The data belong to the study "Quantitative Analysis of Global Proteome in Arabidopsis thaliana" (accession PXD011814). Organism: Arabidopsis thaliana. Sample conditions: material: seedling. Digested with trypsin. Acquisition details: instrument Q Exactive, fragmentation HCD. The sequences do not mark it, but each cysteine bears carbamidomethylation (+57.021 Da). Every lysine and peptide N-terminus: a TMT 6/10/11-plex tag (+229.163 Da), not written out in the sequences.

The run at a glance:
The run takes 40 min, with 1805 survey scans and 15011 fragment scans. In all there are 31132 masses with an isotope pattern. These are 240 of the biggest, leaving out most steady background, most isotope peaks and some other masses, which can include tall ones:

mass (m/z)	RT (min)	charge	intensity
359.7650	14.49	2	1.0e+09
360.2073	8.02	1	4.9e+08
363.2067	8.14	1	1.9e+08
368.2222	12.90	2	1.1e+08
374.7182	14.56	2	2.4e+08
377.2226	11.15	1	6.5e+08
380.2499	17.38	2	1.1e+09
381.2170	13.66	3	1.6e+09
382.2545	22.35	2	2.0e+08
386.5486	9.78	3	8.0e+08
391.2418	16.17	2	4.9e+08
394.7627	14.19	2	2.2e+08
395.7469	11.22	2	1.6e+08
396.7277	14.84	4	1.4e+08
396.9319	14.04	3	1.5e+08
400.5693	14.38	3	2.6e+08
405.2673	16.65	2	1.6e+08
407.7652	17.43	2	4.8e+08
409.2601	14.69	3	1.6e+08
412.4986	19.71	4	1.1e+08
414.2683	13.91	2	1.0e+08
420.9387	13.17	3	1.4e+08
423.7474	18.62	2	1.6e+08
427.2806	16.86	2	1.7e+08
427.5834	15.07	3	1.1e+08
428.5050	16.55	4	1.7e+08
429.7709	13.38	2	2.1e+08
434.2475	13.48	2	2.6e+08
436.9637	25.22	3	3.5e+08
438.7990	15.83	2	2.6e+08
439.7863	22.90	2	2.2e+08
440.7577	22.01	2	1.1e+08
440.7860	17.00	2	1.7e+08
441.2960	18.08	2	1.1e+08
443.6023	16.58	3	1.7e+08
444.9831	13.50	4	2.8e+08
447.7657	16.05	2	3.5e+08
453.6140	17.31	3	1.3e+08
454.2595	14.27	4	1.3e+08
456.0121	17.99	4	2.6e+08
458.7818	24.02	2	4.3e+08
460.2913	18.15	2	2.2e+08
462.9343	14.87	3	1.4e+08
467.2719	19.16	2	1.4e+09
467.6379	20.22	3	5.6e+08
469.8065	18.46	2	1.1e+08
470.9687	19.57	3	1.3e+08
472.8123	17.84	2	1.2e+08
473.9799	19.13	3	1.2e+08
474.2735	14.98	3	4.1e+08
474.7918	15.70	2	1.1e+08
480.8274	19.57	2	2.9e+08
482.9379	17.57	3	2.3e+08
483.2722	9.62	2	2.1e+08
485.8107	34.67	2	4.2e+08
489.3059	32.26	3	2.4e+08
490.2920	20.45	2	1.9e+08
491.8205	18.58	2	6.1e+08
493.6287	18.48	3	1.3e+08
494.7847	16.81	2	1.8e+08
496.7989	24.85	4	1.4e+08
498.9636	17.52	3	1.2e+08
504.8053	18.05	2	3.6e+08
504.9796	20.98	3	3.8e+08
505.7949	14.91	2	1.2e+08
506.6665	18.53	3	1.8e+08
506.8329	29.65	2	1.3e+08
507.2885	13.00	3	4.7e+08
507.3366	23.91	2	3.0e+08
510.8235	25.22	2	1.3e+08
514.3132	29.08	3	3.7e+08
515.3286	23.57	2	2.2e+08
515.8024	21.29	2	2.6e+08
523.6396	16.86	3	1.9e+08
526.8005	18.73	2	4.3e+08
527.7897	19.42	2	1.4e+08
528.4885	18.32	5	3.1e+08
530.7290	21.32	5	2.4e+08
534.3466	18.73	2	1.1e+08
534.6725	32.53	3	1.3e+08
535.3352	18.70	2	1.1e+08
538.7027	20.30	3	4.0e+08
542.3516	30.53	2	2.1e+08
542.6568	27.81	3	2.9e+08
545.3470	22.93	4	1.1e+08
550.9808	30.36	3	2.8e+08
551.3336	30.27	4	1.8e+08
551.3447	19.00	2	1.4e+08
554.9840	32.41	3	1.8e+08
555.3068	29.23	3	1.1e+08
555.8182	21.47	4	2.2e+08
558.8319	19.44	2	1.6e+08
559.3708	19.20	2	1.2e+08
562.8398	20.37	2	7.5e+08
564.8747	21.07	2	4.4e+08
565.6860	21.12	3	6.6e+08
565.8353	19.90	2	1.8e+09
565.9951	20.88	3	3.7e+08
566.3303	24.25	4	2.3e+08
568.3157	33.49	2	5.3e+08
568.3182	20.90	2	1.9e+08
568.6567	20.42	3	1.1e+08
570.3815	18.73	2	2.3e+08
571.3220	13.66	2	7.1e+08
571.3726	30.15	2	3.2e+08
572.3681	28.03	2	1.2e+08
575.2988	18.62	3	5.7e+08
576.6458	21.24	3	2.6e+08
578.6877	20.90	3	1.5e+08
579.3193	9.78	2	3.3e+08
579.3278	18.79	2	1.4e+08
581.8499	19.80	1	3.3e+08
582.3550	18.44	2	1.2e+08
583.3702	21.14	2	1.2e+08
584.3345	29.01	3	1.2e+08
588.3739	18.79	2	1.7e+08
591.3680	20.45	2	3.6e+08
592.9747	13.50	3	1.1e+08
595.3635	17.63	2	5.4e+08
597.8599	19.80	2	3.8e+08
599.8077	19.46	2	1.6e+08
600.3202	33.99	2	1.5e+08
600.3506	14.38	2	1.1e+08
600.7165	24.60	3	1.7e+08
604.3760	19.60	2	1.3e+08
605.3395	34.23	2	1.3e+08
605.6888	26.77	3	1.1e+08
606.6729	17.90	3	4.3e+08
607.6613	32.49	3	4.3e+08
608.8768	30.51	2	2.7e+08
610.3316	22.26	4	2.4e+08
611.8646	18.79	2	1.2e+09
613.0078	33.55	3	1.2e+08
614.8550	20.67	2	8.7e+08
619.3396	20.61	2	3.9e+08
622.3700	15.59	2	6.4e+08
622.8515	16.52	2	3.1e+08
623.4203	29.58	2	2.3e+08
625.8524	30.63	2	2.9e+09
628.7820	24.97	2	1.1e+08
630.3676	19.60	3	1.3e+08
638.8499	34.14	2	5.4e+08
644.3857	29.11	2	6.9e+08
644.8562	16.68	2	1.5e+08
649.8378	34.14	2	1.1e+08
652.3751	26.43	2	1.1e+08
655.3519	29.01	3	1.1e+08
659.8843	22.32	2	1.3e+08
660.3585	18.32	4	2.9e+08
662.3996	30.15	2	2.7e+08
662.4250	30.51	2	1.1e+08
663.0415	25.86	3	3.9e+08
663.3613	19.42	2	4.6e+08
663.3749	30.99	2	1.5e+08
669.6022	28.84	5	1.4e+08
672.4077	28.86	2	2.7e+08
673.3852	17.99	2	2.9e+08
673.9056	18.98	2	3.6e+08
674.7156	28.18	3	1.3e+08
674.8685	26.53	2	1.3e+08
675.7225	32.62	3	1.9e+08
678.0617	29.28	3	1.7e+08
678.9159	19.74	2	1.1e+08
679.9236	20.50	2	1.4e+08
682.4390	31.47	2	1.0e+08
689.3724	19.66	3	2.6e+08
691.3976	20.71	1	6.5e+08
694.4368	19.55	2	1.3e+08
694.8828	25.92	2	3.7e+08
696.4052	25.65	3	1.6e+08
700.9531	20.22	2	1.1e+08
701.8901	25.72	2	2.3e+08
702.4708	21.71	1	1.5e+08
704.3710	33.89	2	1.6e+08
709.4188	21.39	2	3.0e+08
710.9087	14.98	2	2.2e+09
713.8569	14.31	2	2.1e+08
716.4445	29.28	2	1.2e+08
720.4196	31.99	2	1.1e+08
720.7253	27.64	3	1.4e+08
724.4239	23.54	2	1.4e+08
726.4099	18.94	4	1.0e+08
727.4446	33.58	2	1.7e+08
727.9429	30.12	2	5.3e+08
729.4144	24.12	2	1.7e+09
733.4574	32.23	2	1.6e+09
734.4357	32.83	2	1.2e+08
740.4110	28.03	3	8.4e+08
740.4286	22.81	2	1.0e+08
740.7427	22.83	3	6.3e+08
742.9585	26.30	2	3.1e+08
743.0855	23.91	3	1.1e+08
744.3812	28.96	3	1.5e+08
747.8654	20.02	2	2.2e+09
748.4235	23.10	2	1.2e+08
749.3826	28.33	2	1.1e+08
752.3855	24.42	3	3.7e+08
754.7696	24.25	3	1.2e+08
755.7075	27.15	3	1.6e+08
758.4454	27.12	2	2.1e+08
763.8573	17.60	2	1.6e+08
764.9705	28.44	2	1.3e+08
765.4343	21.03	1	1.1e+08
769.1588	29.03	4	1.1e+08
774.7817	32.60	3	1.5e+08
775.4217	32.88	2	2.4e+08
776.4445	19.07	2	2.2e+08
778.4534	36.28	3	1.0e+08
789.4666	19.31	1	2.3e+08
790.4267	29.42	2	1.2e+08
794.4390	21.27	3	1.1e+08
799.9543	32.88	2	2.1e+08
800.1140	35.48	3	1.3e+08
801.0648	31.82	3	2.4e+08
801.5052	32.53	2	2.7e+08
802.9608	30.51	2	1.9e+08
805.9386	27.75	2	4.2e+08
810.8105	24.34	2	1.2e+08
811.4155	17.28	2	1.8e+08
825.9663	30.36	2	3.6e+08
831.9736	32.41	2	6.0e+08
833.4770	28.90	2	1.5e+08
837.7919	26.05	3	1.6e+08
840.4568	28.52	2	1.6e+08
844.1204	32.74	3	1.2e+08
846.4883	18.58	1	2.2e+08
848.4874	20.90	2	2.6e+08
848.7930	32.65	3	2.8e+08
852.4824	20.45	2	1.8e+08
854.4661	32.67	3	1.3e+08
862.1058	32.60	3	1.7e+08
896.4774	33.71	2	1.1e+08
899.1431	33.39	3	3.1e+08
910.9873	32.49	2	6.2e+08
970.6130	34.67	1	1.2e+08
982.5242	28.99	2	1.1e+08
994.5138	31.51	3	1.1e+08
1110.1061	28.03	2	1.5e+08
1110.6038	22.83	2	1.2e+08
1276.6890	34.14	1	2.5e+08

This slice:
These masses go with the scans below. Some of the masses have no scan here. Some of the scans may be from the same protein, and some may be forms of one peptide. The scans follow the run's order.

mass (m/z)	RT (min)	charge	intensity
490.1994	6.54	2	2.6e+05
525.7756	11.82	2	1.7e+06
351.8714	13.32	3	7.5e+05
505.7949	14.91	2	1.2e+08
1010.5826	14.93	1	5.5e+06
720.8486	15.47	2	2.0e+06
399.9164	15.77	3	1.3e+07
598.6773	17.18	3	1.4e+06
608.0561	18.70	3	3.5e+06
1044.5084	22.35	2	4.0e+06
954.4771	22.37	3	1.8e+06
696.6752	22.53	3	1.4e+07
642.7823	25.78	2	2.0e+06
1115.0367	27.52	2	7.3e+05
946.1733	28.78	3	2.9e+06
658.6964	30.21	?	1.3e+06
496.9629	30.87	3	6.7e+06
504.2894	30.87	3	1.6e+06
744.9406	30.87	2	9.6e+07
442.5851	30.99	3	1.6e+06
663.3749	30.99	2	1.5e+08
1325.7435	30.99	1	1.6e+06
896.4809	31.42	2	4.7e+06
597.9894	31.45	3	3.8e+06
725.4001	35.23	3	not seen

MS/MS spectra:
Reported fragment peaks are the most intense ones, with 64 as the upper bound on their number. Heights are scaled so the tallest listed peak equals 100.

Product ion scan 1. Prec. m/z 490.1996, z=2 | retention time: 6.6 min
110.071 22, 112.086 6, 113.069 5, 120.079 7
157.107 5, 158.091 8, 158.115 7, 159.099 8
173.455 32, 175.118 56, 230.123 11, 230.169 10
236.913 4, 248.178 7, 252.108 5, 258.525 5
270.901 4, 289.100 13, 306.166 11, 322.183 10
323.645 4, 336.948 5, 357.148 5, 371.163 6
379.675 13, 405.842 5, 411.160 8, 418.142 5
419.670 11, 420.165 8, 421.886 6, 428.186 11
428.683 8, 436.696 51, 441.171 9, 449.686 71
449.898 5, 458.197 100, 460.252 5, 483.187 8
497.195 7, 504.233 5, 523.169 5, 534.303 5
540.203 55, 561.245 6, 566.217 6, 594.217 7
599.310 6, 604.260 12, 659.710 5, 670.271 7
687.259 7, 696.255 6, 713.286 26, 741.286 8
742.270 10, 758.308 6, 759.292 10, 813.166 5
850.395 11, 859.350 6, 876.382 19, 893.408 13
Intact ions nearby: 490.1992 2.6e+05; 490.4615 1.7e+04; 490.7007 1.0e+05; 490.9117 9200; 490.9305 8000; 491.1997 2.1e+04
Best match: unassigned

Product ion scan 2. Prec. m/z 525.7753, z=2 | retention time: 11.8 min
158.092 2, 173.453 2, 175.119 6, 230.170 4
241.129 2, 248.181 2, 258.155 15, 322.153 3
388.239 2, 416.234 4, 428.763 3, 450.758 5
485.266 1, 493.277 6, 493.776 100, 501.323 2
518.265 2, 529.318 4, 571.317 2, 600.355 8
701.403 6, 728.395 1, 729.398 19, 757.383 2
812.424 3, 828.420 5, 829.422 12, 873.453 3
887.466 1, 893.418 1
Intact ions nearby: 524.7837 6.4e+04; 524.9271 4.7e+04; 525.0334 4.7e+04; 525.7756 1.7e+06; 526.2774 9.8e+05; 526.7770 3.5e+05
Best match: GEIAEM[+15.9949]R
Match probability: 0.99
From: Protein translocase subunit SECA1, chloroplastic (SECA1, Q9SYI0)
Peak labels:
  175.119 y(1)
  322.153 y(2)
  416.234 b(2)
  529.318 b(3)
  600.355 b(4)
  729.398 b(5)
  158.092 y(1)-NH3
  258.155 y(2)-CH4SO
  571.317 y(5)-CH4SO
  388.239 a(2)
  501.323 a(3)
  701.403 a(5)
  493.776 precursor-CH4SO²⁺
  230.170 intact tag

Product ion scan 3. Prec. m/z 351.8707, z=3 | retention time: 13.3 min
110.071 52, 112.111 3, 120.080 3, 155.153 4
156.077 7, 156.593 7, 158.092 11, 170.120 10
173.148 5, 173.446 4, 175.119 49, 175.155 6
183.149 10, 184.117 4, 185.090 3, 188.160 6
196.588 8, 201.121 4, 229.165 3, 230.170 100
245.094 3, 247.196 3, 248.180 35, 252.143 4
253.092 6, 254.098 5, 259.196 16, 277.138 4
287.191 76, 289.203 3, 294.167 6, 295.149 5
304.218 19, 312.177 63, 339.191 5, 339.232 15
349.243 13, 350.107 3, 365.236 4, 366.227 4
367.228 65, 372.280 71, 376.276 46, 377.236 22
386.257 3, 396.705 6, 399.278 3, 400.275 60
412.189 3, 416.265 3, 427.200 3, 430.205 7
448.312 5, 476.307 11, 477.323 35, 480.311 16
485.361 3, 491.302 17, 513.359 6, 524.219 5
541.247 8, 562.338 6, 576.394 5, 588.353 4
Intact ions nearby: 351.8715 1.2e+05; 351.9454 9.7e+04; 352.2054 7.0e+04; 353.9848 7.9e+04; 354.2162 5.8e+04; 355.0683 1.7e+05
Best match: GILNDHR
Match probability: 0.99
From: Lecithin-cholesterol acyltransferase-like 4 (LCAT4, Q71N54)
Peak labels:
  175.119 y(1)
  312.177 y(2)
  156.593 y(2)²⁺
  427.200 y(3)
  541.247 y(4)
  287.191 b(1)
  400.275 b(2)
  513.359 b(3)
  158.092 y(1)-NH3
  294.167 y(2)-H2O
  295.149 y(2)-NH3
  524.219 y(4)-NH3
  259.196 a(1)
  372.280 a(2)
  485.361 a(3)
  253.092 int(DH)
  110.071 Imm-H
  230.170 intact tag

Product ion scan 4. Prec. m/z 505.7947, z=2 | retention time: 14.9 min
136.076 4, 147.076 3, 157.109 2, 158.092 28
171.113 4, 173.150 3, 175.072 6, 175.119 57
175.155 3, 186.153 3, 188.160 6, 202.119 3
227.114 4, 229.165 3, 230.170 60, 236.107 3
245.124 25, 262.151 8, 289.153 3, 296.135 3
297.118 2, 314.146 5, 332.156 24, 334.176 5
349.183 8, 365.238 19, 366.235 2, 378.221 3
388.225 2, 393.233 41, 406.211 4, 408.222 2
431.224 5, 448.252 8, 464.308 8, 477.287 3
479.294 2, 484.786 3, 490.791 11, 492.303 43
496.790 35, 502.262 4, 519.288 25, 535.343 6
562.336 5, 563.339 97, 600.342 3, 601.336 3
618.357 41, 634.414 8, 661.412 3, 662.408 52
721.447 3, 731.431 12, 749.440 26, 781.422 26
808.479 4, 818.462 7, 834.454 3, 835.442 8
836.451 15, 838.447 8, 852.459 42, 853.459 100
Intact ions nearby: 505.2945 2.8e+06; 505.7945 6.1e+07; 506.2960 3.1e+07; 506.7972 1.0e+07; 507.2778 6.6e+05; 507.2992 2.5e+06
Best match: YVAVSSR
Match probability: 0.99
From: Photosystem II stability/assembly factor HCF136, chloroplastic (HCF136, O82660)
Peak labels:
  175.119 y(1)
  262.151 y(2)
  349.183 y(3)
  448.252 y(4)
  519.288 y(5)
  618.357 y(6)
  393.233 b(1)
  492.303 b(2)
  563.339 b(3)
  662.408 b(4)
  749.440 b(5)
  157.109 y(1)-H2O
  158.092 y(1)-NH3
  245.124 y(2)-NH3
  332.156 y(3)-NH3
  431.224 y(4)-NH3
  502.262 y(5)-NH3
  600.342 y(6)-H2O
  601.336 y(6)-NH3
  731.431 b(5)-H2O
  818.462 b(6)-H2O
  365.238 a(1)
  464.308 a(2)
  535.343 a(3)
  634.414 a(4)
  721.447 a(5)
  496.790 precursor-H2O²⁺
  147.076 int(SS-CO)
  171.113 int(VA)
  175.072 int(SS)
  136.076 Imm-Y
  230.170 intact tag

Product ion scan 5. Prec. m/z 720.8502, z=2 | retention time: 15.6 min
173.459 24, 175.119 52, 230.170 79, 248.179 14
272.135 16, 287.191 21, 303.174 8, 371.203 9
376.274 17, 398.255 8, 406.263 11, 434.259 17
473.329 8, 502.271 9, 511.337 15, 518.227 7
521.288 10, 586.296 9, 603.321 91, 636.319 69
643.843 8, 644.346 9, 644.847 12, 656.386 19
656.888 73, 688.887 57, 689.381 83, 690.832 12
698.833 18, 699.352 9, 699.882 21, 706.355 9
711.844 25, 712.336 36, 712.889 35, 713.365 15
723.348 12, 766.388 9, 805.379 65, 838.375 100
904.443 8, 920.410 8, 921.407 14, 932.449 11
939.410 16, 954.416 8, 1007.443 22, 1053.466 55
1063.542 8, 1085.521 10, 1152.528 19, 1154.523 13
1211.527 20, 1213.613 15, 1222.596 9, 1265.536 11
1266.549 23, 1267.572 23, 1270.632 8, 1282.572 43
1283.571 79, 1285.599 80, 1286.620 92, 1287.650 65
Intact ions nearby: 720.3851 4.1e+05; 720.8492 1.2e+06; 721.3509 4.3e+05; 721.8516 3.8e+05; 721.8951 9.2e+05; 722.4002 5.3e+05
Best match: GFSDSDTNVNR
Match probability: 0.99
From: PB1 domain-containing protein (AN1_LOCUS7164, A0A654EQW2)
Peak labels:
  175.119 y(1)
  502.271 y(4)
  603.321 y(5)
  805.379 y(7)
  920.410 y(8)
  1007.443 y(9)
  1154.523 y(10)
  287.191 b(1)
  434.259 b(2)
  521.288 b(3)
  636.319 b(4)
  723.348 b(5)
  838.375 b(6)
  939.410 b(7)
  1053.466 b(8)
  1152.528 b(9)
  272.135 y(2)-NH3
  371.203 y(3)-NH3
  586.296 y(5)-NH3
  921.407 b(7)-H2O
  406.263 a(2)
  711.844 precursor-H2O²⁺
  712.336 precursor-NH3²⁺
  230.170 intact tag

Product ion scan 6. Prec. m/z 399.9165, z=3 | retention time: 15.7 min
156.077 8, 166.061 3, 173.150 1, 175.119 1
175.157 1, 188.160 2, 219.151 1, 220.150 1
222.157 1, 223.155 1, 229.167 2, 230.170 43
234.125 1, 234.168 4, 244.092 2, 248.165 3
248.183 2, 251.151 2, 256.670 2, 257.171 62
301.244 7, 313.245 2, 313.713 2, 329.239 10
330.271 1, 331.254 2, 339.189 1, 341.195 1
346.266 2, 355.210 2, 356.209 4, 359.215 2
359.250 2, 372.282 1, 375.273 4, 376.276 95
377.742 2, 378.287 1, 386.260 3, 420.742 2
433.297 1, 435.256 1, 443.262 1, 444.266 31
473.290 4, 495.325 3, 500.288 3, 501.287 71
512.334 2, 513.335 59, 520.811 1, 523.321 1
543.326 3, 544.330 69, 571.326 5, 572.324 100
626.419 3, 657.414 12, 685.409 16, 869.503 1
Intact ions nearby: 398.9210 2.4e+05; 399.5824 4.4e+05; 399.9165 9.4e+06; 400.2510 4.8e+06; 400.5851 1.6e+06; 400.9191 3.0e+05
Best match: VVDAAHK
Match probability: 0.20
Next best: VVAADHK, probability 0.05
From: hypothetical protein (AT9943_LOCUS13127, A0A7G2EWD8), if the peptide is right
Peak labels (first sequence):
  376.276 y(1)
  513.335 y(2)
  257.171 y(2)²⁺
  869.503 y(6)
  435.256 y(6)²⁺
  329.239 b(1)
  685.409 b(5)
  359.250 y(1)-NH3
  495.325 y(2)-H2O
  301.244 a(1)
  657.414 a(5)
  230.170 intact tag

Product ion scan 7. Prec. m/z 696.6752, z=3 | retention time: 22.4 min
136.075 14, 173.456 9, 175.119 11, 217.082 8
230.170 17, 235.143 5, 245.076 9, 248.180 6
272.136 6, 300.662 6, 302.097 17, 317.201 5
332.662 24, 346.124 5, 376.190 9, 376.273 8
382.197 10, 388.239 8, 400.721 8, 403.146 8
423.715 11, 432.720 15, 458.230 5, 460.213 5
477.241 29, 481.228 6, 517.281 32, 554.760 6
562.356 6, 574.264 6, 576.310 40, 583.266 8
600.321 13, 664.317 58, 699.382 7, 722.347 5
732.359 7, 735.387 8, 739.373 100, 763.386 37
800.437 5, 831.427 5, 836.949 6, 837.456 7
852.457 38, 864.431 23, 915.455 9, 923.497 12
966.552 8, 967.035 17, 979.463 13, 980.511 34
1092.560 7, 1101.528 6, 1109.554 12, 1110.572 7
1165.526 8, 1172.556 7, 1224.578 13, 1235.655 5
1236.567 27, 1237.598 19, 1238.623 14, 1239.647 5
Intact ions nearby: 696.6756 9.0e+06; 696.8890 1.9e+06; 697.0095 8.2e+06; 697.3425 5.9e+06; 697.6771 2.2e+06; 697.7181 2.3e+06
Best match: SAEM[+15.9949]VTDEGAIYVTSNR
Match probability: 0.99
From: Photosystem II stability/assembly factor HCF136, chloroplastic (HCF136, O82660)
Peak labels:
  175.119 y(1)
  376.190 y(3)
  477.241 y(4)
  576.310 y(5)
  739.373 y(6)
  852.457 y(7)
  923.497 y(8)
  980.511 y(9)
  1109.554 y(10)
  1224.578 y(11)
  317.201 b(1)
  388.239 b(2)
  517.281 b(3)
  664.317 b(4)
  763.386 b(5)
  864.431 b(6)
  979.463 b(7)
  1165.526 b(9)
  1236.567 b(10)
  272.136 y(2)-NH3
  460.213 y(4)-NH3
  722.347 y(6)-NH3
  600.321 b(4)-CH4SO
  699.382 b(5)-CH4SO
  800.437 b(6)-CH4SO
  915.455 b(7)-CH4SO
  1101.528 b(9)-CH4SO
  1172.556 b(10)-CH4SO
  735.387 a(5)
  217.082 int(TD)
  245.076 int(DE)
  302.097 int(DEG)
  346.124 int(TDE)
  403.146 int(TDEG)
  136.075 Imm-Y
  230.170 intact tag

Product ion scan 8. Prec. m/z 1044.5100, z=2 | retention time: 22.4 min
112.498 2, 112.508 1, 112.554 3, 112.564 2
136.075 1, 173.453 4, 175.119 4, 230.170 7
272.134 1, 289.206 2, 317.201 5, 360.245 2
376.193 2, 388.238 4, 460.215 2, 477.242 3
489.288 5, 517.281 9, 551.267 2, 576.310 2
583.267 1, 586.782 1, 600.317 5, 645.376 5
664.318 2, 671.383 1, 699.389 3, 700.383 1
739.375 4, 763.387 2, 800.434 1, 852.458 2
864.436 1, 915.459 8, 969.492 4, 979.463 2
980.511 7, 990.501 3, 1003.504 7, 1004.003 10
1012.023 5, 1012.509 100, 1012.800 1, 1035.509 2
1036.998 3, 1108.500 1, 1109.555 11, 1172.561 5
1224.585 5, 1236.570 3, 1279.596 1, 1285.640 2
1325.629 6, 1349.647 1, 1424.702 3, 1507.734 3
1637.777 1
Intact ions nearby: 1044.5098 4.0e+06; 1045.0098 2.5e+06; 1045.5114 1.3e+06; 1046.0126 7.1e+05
Same neutral mass as scan 7, in a different charge state and at about the same time. The peaks in common include scan 7's y(3), y(4), y(5), y(6), y(7), y(9), y(10) and y(11).
Best match: SAEM[+15.9949]VTDEGAIYVTSNR
Match probability: 0.99
From: Photosystem II stability/assembly factor HCF136, chloroplastic (HCF136, O82660)
Peak labels:
  175.119 y(1)
  376.193 y(3)
  477.242 y(4)
  576.310 y(5)
  739.375 y(6)
  852.458 y(7)
  980.511 y(9)
  1109.555 y(10)
  1224.585 y(11)
  1325.629 y(12)
  1424.702 y(13)
  317.201 b(1)
  388.238 b(2)
  517.281 b(3)
  664.318 b(4)
  763.387 b(5)
  864.436 b(6)
  979.463 b(7)
  1108.500 b(8)
  1236.570 b(10)
  1349.647 b(11)
  272.134 y(2)-NH3
  460.215 y(4)-NH3
  1507.734 y(14)-CH4SO
  600.317 b(4)-CH4SO
  699.389 b(5)-CH4SO
  800.434 b(6)-CH4SO
  915.459 b(7)-CH4SO
  1172.561 b(10)-CH4SO
  1285.640 b(11)-CH4SO
  289.206 a(1)
  360.245 a(2)
  489.288 a(3)
  1012.509 precursor-CH4SO²⁺
  1035.509 precursor-H2O²⁺
  136.075 Imm-Y
  230.170 intact tag

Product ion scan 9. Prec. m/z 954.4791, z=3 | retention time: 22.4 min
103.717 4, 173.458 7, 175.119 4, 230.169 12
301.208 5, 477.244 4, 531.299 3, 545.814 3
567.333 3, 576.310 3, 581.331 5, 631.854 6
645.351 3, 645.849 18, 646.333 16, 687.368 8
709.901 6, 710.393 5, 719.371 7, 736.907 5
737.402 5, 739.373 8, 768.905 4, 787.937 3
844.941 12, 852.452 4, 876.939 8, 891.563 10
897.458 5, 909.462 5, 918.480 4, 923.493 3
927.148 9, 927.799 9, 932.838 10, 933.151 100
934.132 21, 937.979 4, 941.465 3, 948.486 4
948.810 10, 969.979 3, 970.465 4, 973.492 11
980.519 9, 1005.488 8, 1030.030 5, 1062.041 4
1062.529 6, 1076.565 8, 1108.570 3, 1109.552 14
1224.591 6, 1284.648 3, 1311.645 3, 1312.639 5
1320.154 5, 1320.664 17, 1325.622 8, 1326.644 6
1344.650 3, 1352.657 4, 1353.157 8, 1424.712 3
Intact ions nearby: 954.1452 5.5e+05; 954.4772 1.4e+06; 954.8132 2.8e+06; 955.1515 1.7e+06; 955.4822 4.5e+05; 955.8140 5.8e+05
Relative to scan 8, the neutral mass is about 773.41 Da heavier. Shared peaks include scan 8's y(5), y(6), y(7), y(9), y(10), y(11), y(12) and y(13).
Best match: ATEDKSAEM[+15.9949]VTDEGAIYVTSNR
Match probability: 0.99
From: Photosystem II stability/assembly factor HCF136, chloroplastic (HCF136, O82660)
Peak labels:
  175.119 y(1)
  477.244 y(4)
  576.310 y(5)
  739.373 y(6)
  852.452 y(7)
  923.493 y(8)
  980.519 y(9)
  1109.552 y(10)
  1224.591 y(11)
  1325.622 y(12)
  1424.712 y(13)
  1108.570 y(18)²⁺
  301.208 b(1)
  531.299 b(3)
  646.333 b(4)
  545.814 b(6)²⁺
  581.331 b(7)²⁺
  645.849 b(8)²⁺
  719.371 b(9)²⁺
  768.905 b(10)²⁺
  876.939 b(12)²⁺
  941.465 b(13)²⁺
  969.979 b(14)²⁺
  1005.488 b(15)²⁺
  1062.041 b(16)²⁺
  1076.565 y(18)-CH4SO²⁺
  933.151 precursor-CH4SO³⁺
  948.486 precursor-H2O³⁺
  948.810 precursor-NH3³⁺
  230.169 intact tag

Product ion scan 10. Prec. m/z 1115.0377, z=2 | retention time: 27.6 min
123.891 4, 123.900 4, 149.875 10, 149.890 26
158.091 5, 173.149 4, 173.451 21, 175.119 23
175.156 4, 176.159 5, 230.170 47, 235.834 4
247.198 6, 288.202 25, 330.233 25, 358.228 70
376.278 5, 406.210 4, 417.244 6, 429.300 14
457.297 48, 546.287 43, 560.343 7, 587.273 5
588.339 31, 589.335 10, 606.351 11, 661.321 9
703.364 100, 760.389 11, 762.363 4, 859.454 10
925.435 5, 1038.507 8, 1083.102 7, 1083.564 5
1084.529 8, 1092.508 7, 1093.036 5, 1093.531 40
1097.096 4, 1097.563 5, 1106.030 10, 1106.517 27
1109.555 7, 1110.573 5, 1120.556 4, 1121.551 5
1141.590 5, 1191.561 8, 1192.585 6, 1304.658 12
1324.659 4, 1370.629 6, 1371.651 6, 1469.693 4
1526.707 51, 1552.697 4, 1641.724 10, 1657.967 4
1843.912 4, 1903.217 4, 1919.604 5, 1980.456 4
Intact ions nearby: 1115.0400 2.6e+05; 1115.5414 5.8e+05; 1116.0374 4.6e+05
Best match: QVMN[+0.9840]GVCTALYTDEELR
Match probability: 0.99
From: Outer envelope pore protein 37, chloroplastic (OEP37, O80565)
Peak labels:
  175.119 y(1)
  288.202 y(2)
  417.244 y(3)
  546.287 y(4)
  661.321 y(5)
  762.363 y(6)
  925.435 y(7)
  1038.507 y(8)
  1109.555 y(9)
  1370.629 y(11)
  1469.693 y(12)
  1526.707 y(13)
  1641.724 y(14)
  358.228 b(1)
  457.297 b(2)
  588.339 b(3)
  703.364 b(4)
  760.389 b(5)
  859.454 b(6)
  1191.561 b(9)
  1304.658 b(10)
  158.091 y(1)-NH3
  1092.508 y(9)-NH3
  1192.585 y(10)-H2O
  330.233 a(1)
  429.300 a(2)
  560.343 a(3)
  1106.030 precursor-H2O²⁺
  1106.517 precursor-NH3²⁺
  230.170 intact tag

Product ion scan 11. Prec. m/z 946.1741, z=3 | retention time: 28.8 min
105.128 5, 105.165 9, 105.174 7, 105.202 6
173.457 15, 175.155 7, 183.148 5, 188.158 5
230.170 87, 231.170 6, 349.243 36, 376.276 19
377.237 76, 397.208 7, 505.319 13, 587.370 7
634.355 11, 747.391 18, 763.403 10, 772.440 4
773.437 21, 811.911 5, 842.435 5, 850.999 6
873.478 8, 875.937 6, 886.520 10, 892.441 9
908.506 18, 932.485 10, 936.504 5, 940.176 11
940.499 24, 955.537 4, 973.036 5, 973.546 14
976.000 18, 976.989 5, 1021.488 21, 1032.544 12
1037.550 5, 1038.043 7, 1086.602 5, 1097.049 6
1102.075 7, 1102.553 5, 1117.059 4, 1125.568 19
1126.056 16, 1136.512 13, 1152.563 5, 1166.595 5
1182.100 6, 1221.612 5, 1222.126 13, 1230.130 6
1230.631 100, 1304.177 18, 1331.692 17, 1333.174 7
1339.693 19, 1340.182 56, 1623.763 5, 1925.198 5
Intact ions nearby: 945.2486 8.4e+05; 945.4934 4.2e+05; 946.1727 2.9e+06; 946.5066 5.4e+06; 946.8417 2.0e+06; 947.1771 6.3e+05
Best match: FPLGEISLQEKDEEEEEK
Match probability: 0.99
From: Outer envelope pore protein 37, chloroplastic (OEP37, O80565)
Peak labels:
  376.276 y(1)
  505.319 y(2)
  634.355 y(3)
  763.403 y(4)
  892.441 y(5)
  1021.488 y(6)
  1136.512 y(7)
  747.391 y(8)²⁺
  811.911 y(9)²⁺
  875.937 y(10)²⁺
  932.485 y(11)²⁺
  976.000 y(12)²⁺
  1032.544 y(13)²⁺
  1097.049 y(14)²⁺
  1125.568 y(15)²⁺
  1182.100 y(16)²⁺
  1230.631 y(17)²⁺
  377.237 b(1)
  587.370 b(3)
  773.437 b(5)
  886.520 b(6)
  973.546 b(7)
  850.999 b(11)²⁺
  908.506 b(12)²⁺
  973.036 b(13)²⁺
  1037.550 b(14)²⁺
  1102.075 b(15)²⁺
  1166.595 b(16)²⁺
  1117.059 y(15)-NH3²⁺
  1221.612 y(17)-H2O²⁺
  955.537 b(7)-H2O
  1222.126 b(17)-H2O²⁺
  349.243 a(1)
  940.176 precursor-H2O³⁺
  940.499 precursor-NH3³⁺
  397.208 int(PLGE)
  230.170 intact tag
  1038.043 b(14)²⁺ isotope

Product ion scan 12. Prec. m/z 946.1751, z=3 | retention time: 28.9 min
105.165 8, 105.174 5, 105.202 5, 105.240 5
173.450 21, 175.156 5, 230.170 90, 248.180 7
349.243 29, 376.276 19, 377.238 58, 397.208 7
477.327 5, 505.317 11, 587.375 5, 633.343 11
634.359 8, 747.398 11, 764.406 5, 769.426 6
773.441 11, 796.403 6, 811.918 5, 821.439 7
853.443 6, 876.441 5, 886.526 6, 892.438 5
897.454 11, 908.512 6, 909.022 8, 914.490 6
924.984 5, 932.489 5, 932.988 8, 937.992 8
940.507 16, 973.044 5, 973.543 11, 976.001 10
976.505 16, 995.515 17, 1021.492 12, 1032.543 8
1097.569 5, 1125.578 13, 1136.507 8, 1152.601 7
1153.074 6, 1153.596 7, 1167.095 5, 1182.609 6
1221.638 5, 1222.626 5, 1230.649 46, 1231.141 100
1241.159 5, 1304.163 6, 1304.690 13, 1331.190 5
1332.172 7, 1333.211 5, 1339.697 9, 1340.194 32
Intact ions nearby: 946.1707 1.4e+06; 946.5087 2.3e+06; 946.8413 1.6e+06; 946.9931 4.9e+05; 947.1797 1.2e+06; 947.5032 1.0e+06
Same precursor as scan 11 and at about the same time. Recurring here: that scan's y(7), y(8)²⁺, y(9)²⁺, y(11)²⁺, y(12)²⁺, y(13)²⁺, y(15)²⁺ and y(17)²⁺.
Best match: FPLGEISLQEKDEEEEEK
Match probability: 0.99
From: Outer envelope pore protein 37, chloroplastic (OEP37, O80565)
Peak labels:
  376.276 y(1)
  505.317 y(2)
  634.359 y(3)
  892.438 y(5)
  1021.492 y(6)
  1136.507 y(7)
  747.398 y(8)²⁺
  811.918 y(9)²⁺
  932.489 y(11)²⁺
  976.001 y(12)²⁺
  1032.543 y(13)²⁺
  1125.578 y(15)²⁺
  1230.649 y(17)²⁺
  377.238 b(1)
  587.375 b(3)
  773.441 b(5)
  886.526 b(6)
  973.543 b(7)
  908.512 b(12)²⁺
  973.044 b(13)²⁺
  1231.141 b(17)²⁺
  1221.638 y(17)-H2O²⁺
  1222.626 b(17)-NH3²⁺
  349.243 a(1)
  940.507 precursor-NH3³⁺
  397.208 int(PLGE)
  230.170 intact tag
  909.022 b(12)²⁺ isotope
  932.988 y(11)²⁺ isotope
  976.505 y(12)²⁺ isotope

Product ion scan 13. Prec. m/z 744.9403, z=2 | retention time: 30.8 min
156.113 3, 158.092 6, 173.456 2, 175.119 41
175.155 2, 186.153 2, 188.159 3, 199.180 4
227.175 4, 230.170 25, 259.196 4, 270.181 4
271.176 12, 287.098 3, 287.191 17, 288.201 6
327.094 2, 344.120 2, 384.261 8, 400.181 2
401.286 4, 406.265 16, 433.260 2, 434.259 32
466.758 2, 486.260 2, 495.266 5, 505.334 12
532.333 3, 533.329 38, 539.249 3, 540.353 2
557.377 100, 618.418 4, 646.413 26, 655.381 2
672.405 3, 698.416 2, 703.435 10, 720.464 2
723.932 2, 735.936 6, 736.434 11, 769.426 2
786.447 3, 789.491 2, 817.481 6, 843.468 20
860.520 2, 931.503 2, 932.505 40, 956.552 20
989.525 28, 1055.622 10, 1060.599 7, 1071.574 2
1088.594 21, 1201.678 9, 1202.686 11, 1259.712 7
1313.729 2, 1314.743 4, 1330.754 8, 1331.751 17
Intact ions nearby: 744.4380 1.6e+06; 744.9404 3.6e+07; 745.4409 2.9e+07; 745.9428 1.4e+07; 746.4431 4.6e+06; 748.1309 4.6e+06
Best match: GFVLGNDGVLLR
Match probability: 0.99
From: Photosystem II stability/assembly factor HCF136, chloroplastic (HCF136, O82660)
Peak labels:
  175.119 y(1)
  288.201 y(2)
  401.286 y(3)
  557.377 y(5)
  672.405 y(6)
  786.447 y(7)
  843.468 y(8)
  956.552 y(9)
  1055.622 y(10)
  1202.686 y(11)
  287.191 b(1)
  434.259 b(2)
  533.329 b(3)
  646.413 b(4)
  703.435 b(5)
  817.481 b(6)
  932.505 b(7)
  989.525 b(8)
  1088.594 b(9)
  1201.678 b(10)
  158.092 y(1)-NH3
  271.176 y(2)-NH3
  384.261 y(3)-NH3
  540.353 y(5)-NH3
  655.381 y(6)-NH3
  769.426 y(7)-NH3
  1071.574 b(9)-NH3
  259.196 a(1)
  406.265 a(2)
  505.334 a(3)
  618.418 a(4)
  1060.599 a(9)
  735.936 precursor-H2O²⁺
  736.434 precursor-NH3²⁺
  199.180 int(LL-CO)
  227.175 int(LL)
  270.181 int(VLG)
  287.098 int(GND)
  344.120 int(GNDG)
  400.181 int(LGND)
  230.170 intact tag

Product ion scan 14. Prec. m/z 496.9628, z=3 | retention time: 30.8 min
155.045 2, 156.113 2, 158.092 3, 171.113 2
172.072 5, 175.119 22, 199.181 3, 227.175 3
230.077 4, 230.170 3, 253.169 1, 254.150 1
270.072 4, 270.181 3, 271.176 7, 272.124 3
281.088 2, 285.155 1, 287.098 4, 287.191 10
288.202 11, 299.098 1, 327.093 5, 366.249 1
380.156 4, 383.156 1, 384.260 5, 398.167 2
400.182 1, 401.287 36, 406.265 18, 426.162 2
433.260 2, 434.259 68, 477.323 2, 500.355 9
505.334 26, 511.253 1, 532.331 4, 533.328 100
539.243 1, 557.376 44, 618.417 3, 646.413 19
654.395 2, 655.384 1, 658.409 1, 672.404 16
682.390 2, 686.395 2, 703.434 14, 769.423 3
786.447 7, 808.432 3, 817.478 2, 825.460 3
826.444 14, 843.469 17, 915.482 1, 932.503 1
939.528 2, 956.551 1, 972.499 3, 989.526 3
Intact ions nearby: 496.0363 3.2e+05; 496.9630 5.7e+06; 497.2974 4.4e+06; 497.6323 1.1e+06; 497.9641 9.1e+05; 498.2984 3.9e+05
Same neutral mass as scan 13, at another charge and at about the same time. Shared peaks include that scan's y(1), y(2), y(3), y(5), y(6), y(7), y(8) and y(9).
Best match: GFVLGNDGVLLR
Match probability: 0.99
From: Photosystem II stability/assembly factor HCF136, chloroplastic (HCF136, O82660)
Peak labels:
  175.119 y(1)
  288.202 y(2)
  401.287 y(3)
  500.355 y(4)
  557.376 y(5)
  672.404 y(6)
  786.447 y(7)
  843.469 y(8)
  956.551 y(9)
  287.191 b(1)
  434.259 b(2)
  533.328 b(3)
  646.413 b(4)
  703.434 b(5)
  817.478 b(6)
  932.503 b(7)
  989.526 b(8)
  158.092 y(1)-NH3
  271.176 y(2)-NH3
  384.260 y(3)-NH3
  654.395 y(6)-H2O
  769.423 y(7)-NH3
  825.460 y(8)-H2O
  826.444 y(8)-NH3
  939.528 y(9)-NH3
  915.482 b(7)-NH3
  972.499 b(8)-NH3
  406.265 a(2)
  505.334 a(3)
  618.417 a(4)
  171.113 int(LG)
  172.072 int(GN)
  199.181 int(LL-CO)
  227.175 int(LL)
  230.077 int(ND)
  270.181 int(VLG)
  272.124 int(DGV)
  285.155 int(LGN)
  287.098 int(GND)
  400.182 int(LGND)
  230.170 intact tag

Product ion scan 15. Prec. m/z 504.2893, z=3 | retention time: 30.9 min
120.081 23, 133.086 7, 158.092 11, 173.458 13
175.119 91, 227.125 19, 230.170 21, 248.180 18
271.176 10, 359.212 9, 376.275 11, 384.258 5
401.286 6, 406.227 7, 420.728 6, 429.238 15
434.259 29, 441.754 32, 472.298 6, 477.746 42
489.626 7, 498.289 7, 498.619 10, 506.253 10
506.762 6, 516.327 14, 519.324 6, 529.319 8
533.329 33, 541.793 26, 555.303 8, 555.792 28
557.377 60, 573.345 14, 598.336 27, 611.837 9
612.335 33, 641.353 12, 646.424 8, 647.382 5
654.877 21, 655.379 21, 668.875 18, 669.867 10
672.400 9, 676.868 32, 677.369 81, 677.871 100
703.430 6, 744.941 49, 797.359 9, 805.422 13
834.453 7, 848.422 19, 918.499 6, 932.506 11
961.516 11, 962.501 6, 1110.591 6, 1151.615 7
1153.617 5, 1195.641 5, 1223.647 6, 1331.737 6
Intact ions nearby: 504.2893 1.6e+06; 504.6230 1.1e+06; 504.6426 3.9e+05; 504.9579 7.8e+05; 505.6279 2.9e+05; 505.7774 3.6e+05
Compared with scan 14, this peptide measures about 21.98 Da heavier. Shared peaks include scan 14's b(2), b(3), b(5), y(1), y(3) and y(5).
Best match: GFVLGNDGVLLR, carrying a sodium ion in place of a proton (+21.982 Da) at an undetermined site
Match probability: 0.90
From: Photosystem II stability/assembly factor HCF136, chloroplastic (HCF136, O82660)
Peak labels:
  175.119 y(1)
  401.286 y(3)
  557.377 y(5)
  434.259 b(2)
  533.329 b(3)
  703.430 b(5)
  1223.647 b(10)
  158.092 y(1)-NH3
  271.176 y(2)-NH3
  384.258 y(3)-NH3
  848.422 y(8)-NH3
  961.516 y(9)-NH3
  498.289 precursor-H2O³⁺
  498.619 precursor-NH3³⁺
  120.081 Imm-F
  230.170 intact tag

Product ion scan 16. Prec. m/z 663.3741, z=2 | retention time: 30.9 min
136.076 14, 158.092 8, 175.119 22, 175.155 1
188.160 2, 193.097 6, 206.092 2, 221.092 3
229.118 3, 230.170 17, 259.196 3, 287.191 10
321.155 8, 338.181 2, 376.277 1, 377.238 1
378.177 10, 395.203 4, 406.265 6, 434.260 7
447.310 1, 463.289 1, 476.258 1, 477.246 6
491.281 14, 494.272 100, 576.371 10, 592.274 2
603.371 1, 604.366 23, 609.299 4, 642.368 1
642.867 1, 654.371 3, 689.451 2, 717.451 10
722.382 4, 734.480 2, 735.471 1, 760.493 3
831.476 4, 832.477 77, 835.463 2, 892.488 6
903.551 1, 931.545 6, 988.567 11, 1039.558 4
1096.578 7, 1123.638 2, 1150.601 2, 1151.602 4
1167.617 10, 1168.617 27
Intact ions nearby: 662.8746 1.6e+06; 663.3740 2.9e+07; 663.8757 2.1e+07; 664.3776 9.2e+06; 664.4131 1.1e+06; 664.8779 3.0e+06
Best match: GFGILDVGYR
Match probability: 0.99
From: Photosystem II stability/assembly factor HCF136, chloroplastic (HCF136, O82660)
Peak labels:
  175.119 y(1)
  338.181 y(2)
  395.203 y(3)
  494.272 y(4)
  609.299 y(5)
  722.382 y(6)
  835.463 y(7)
  892.488 y(8)
  1039.558 y(9)
  287.191 b(1)
  434.260 b(2)
  491.281 b(3)
  604.366 b(4)
  717.451 b(5)
  832.477 b(6)
  931.545 b(7)
  988.567 b(8)
  158.092 y(1)-NH3
  321.155 y(2)-NH3
  378.177 y(3)-NH3
  476.258 y(4)-H2O
  477.246 y(4)-NH3
  592.274 y(5)-NH3
  259.196 a(1)
  406.265 a(2)
  463.289 a(3)
  576.371 a(4)
  689.451 a(5)
  903.551 a(7)
  654.371 precursor-H2O²⁺
  193.097 int(GY-CO)
  221.092 int(GY)
  229.118 int(LD)
  136.076 Imm-Y
  230.170 intact tag

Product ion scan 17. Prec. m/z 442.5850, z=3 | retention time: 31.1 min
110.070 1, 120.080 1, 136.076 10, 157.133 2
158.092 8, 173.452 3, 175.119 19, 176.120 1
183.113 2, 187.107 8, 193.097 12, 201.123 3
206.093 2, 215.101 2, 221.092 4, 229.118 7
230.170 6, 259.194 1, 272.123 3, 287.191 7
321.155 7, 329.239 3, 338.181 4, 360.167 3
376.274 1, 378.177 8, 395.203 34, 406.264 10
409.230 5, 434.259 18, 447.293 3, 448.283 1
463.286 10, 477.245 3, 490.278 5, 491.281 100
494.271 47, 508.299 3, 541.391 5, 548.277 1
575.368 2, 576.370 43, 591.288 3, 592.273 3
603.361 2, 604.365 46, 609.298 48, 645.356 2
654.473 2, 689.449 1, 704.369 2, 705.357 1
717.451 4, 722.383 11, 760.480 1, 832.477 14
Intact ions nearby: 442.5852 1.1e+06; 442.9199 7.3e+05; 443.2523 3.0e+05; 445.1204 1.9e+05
Same neutral mass as scan 16, at another charge and at about the same time. The peaks in common include that scan's b(5), b(6), y(1), y(2), y(3), y(4), y(5) and y(6).
Best match: GFGILDVGYR
Match probability: 0.99
From: Photosystem II stability/assembly factor HCF136, chloroplastic (HCF136, O82660)
Peak labels:
  175.119 y(1)
  338.181 y(2)
  395.203 y(3)
  494.271 y(4)
  609.298 y(5)
  722.383 y(6)
  287.191 b(1)
  434.259 b(2)
  491.281 b(3)
  604.365 b(4)
  717.451 b(5)
  832.477 b(6)
  158.092 y(1)-NH3
  321.155 y(2)-NH3
  378.177 y(3)-NH3
  477.245 y(4)-NH3
  591.288 y(5)-H2O
  592.273 y(5)-NH3
  704.369 y(6)-H2O
  705.357 y(6)-NH3
  409.230 y(7)-H2O²⁺
  259.194 a(1)
  406.264 a(2)
  463.286 a(3)
  576.370 a(4)
  187.107 int(DV-CO)
  193.097 int(GY-CO)
  201.123 int(LD-CO)
  215.101 int(DV)
  221.092 int(GY)
  229.118 int(LD)
  272.123 int(DVG)
  120.080 Imm-F
  136.076 Imm-Y
  230.170 intact tag
  176.120 y(1) isotope

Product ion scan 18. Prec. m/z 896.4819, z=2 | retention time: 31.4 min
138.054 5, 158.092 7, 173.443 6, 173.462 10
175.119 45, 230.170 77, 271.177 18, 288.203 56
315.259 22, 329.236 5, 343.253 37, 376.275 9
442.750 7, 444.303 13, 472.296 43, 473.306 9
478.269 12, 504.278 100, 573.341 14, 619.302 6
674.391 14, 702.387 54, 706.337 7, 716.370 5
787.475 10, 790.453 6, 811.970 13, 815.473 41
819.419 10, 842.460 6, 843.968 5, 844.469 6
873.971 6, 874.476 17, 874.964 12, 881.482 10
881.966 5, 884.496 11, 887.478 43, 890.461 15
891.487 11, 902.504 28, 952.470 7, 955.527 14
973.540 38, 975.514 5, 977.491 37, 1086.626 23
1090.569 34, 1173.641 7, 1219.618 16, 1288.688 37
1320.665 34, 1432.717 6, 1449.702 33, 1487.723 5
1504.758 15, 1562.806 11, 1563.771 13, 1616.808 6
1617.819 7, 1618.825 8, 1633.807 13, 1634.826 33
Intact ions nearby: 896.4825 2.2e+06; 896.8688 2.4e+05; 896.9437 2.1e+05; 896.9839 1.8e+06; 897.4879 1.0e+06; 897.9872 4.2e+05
Best match: LETEISALSDSELR
Match probability: 0.99
From: Protein translocase subunit SECA1, chloroplastic (SECA1, Q9SYI0)
Peak labels:
  175.119 y(1)
  288.203 y(2)
  504.278 y(4)
  619.302 y(5)
  706.337 y(6)
  819.419 y(7)
  890.461 y(8)
  977.491 y(9)
  1090.569 y(10)
  1219.618 y(11)
  1320.665 y(12)
  1449.702 y(13)
  343.253 b(1)
  472.296 b(2)
  573.341 b(3)
  702.387 b(4)
  815.473 b(5)
  902.504 b(6)
  973.540 b(7)
  1086.626 b(8)
  1288.688 b(10)
  1504.758 b(12)
  158.092 y(1)-NH3
  271.177 y(2)-NH3
  884.496 b(6)-H2O
  955.527 b(7)-H2O
  315.259 a(1)
  444.303 a(2)
  674.391 a(4)
  787.475 a(5)
  887.478 precursor-H2O²⁺
  230.170 intact tag

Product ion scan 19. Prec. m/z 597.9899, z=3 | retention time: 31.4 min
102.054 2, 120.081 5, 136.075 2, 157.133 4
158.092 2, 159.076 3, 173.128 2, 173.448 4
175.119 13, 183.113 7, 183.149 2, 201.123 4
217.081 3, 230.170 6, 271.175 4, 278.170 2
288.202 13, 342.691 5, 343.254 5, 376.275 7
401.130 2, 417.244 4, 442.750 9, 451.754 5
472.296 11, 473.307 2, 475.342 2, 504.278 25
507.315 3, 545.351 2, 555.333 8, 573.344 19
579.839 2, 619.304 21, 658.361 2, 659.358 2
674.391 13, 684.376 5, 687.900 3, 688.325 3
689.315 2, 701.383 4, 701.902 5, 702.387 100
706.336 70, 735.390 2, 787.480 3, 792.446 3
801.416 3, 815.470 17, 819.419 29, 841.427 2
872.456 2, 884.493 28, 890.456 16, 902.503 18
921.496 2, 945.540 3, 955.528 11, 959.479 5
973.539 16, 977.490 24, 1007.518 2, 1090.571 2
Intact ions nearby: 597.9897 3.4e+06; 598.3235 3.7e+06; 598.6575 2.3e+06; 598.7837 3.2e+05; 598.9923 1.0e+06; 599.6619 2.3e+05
The same neutral mass as scan 18, in a different charge state and at about the same time. Shared peaks include scan 18's y(2), y(4), y(5), y(6), y(7), y(8), y(9) and y(10).
Best match: LETEISALSDSELR
Match probability: 0.99
From: Protein translocase subunit SECA1, chloroplastic (SECA1, Q9SYI0)
Peak labels:
  175.119 y(1)
  288.202 y(2)
  417.244 y(3)
  504.278 y(4)
  619.304 y(5)
  706.336 y(6)
  819.419 y(7)
  890.456 y(8)
  977.490 y(9)
  1090.571 y(10)
  343.254 b(1)
  472.296 b(2)
  573.344 b(3)
  702.387 b(4)
  815.470 b(5)
  902.503 b(6)
  973.539 b(7)
  158.092 y(1)-NH3
  271.175 y(2)-NH3
  688.325 y(6)-H2O
  689.315 y(6)-NH3
  801.416 y(7)-H2O
  959.479 y(9)-H2O
  555.333 b(3)-H2O
  684.376 b(4)-H2O
  884.493 b(6)-H2O
  955.528 b(7)-H2O
  545.351 a(3)
  674.391 a(4)
  787.480 a(5)
  945.540 a(7)
  159.076 int(SA)
  173.128 int(IS-CO)
  183.113 int(IS-H2O)
  201.123 int(IS)
  217.081 int(SE)
  102.054 Imm-E
  230.170 intact tag

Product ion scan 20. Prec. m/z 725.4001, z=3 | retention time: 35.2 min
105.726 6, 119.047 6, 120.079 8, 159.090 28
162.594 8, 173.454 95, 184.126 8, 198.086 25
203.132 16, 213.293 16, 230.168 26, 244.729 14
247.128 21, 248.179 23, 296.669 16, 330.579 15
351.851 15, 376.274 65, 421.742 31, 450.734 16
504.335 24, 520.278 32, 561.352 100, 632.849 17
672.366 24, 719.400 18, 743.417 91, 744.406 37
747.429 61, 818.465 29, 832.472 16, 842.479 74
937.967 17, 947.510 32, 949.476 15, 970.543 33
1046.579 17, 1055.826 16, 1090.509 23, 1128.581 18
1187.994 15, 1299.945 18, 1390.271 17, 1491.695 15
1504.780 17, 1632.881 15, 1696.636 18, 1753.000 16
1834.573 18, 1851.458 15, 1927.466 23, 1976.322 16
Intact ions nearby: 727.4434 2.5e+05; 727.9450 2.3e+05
Best match: LAEEAVQSAVEAWGQK
Match probability: 0.99
From: Protein translocase subunit SECA1, chloroplastic (SECA1, Q9SYI0)
Peak labels:
  376.274 y(1)
  504.335 y(2)
  561.352 y(3)
  747.429 y(4)
  818.465 y(5)
  947.510 y(6)
  1046.579 y(7)
  672.366 b(4)
  743.417 b(5)
  842.479 b(6)
  970.543 b(7)
  719.400 precursor-H2O³⁺
  159.090 Imm-W
  230.168 intact tag

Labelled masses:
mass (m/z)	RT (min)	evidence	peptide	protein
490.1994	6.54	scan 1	unassigned	-
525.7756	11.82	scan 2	GEIAEM[+15.9949]R	SECA1
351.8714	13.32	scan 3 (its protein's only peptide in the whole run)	GILNDHR	LCAT4 (rests on one peptide)
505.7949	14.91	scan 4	YVAVSSR	HCF136
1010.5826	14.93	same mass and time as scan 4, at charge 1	YVAVSSR	HCF136
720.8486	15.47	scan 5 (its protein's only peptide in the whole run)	GFSDSDTNVNR	PB1 domain-containing protein (A0A654EQW2) (rests on one peptide)
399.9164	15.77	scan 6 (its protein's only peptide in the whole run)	VVDAAHK (only a guess)	hypothetical protein (A0A7G2EWD8), if the peptide is right (rests on one peptide)
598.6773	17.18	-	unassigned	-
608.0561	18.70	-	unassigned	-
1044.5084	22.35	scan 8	SAEM[+15.9949]VTDEGAIYVTSNR	HCF136
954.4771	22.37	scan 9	ATEDKSAEM[+15.9949]VTDEGAIYVTSNR	HCF136
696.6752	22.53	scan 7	SAEM[+15.9949]VTDEGAIYVTSNR	HCF136
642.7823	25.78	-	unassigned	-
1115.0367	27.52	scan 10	QVMN[+0.9840]GVCTALYTDEELR	OEP37
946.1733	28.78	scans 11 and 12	FPLGEISLQEKDEEEEEK	OEP37
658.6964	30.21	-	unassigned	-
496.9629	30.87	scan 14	GFVLGNDGVLLR	HCF136
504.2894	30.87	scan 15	GFVLGNDGVLLR, carrying a sodium ion in place of a proton (+21.982 Da) at an undetermined site	HCF136
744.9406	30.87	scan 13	GFVLGNDGVLLR	HCF136
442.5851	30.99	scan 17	GFGILDVGYR	HCF136
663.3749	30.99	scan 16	GFGILDVGYR	HCF136
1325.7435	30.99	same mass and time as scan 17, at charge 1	GFGILDVGYR	HCF136
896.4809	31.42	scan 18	LETEISALSDSELR	SECA1
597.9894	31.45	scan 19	LETEISALSDSELR	SECA1
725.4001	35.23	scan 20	LAEEAVQSAVEAWGQK	SECA1

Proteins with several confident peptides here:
- Scans 2, 18, 19 and 20: 3 peptides of Protein translocase subunit SECA1, chloroplastic (SECA1, Q9SYI0). These scans cover residues 105-118, 171-177 and 630-645 of its 1022 residues.
- Scans 4, 7, 8, 9, 13, 14, 15, 16 and 17: 5 peptides of Photosystem II stability/assembly factor HCF136, chloroplastic (HCF136, O82660). These scans cover residues 194-215, 260-266, 332-341 and 389-400 of its 403 residues.
- Scans 10, 11 and 12: 2 peptides of Outer envelope pore protein 37, chloroplastic (OEP37, O80565). These scans cover residues 175-192 and 206-222 of its 343 residues.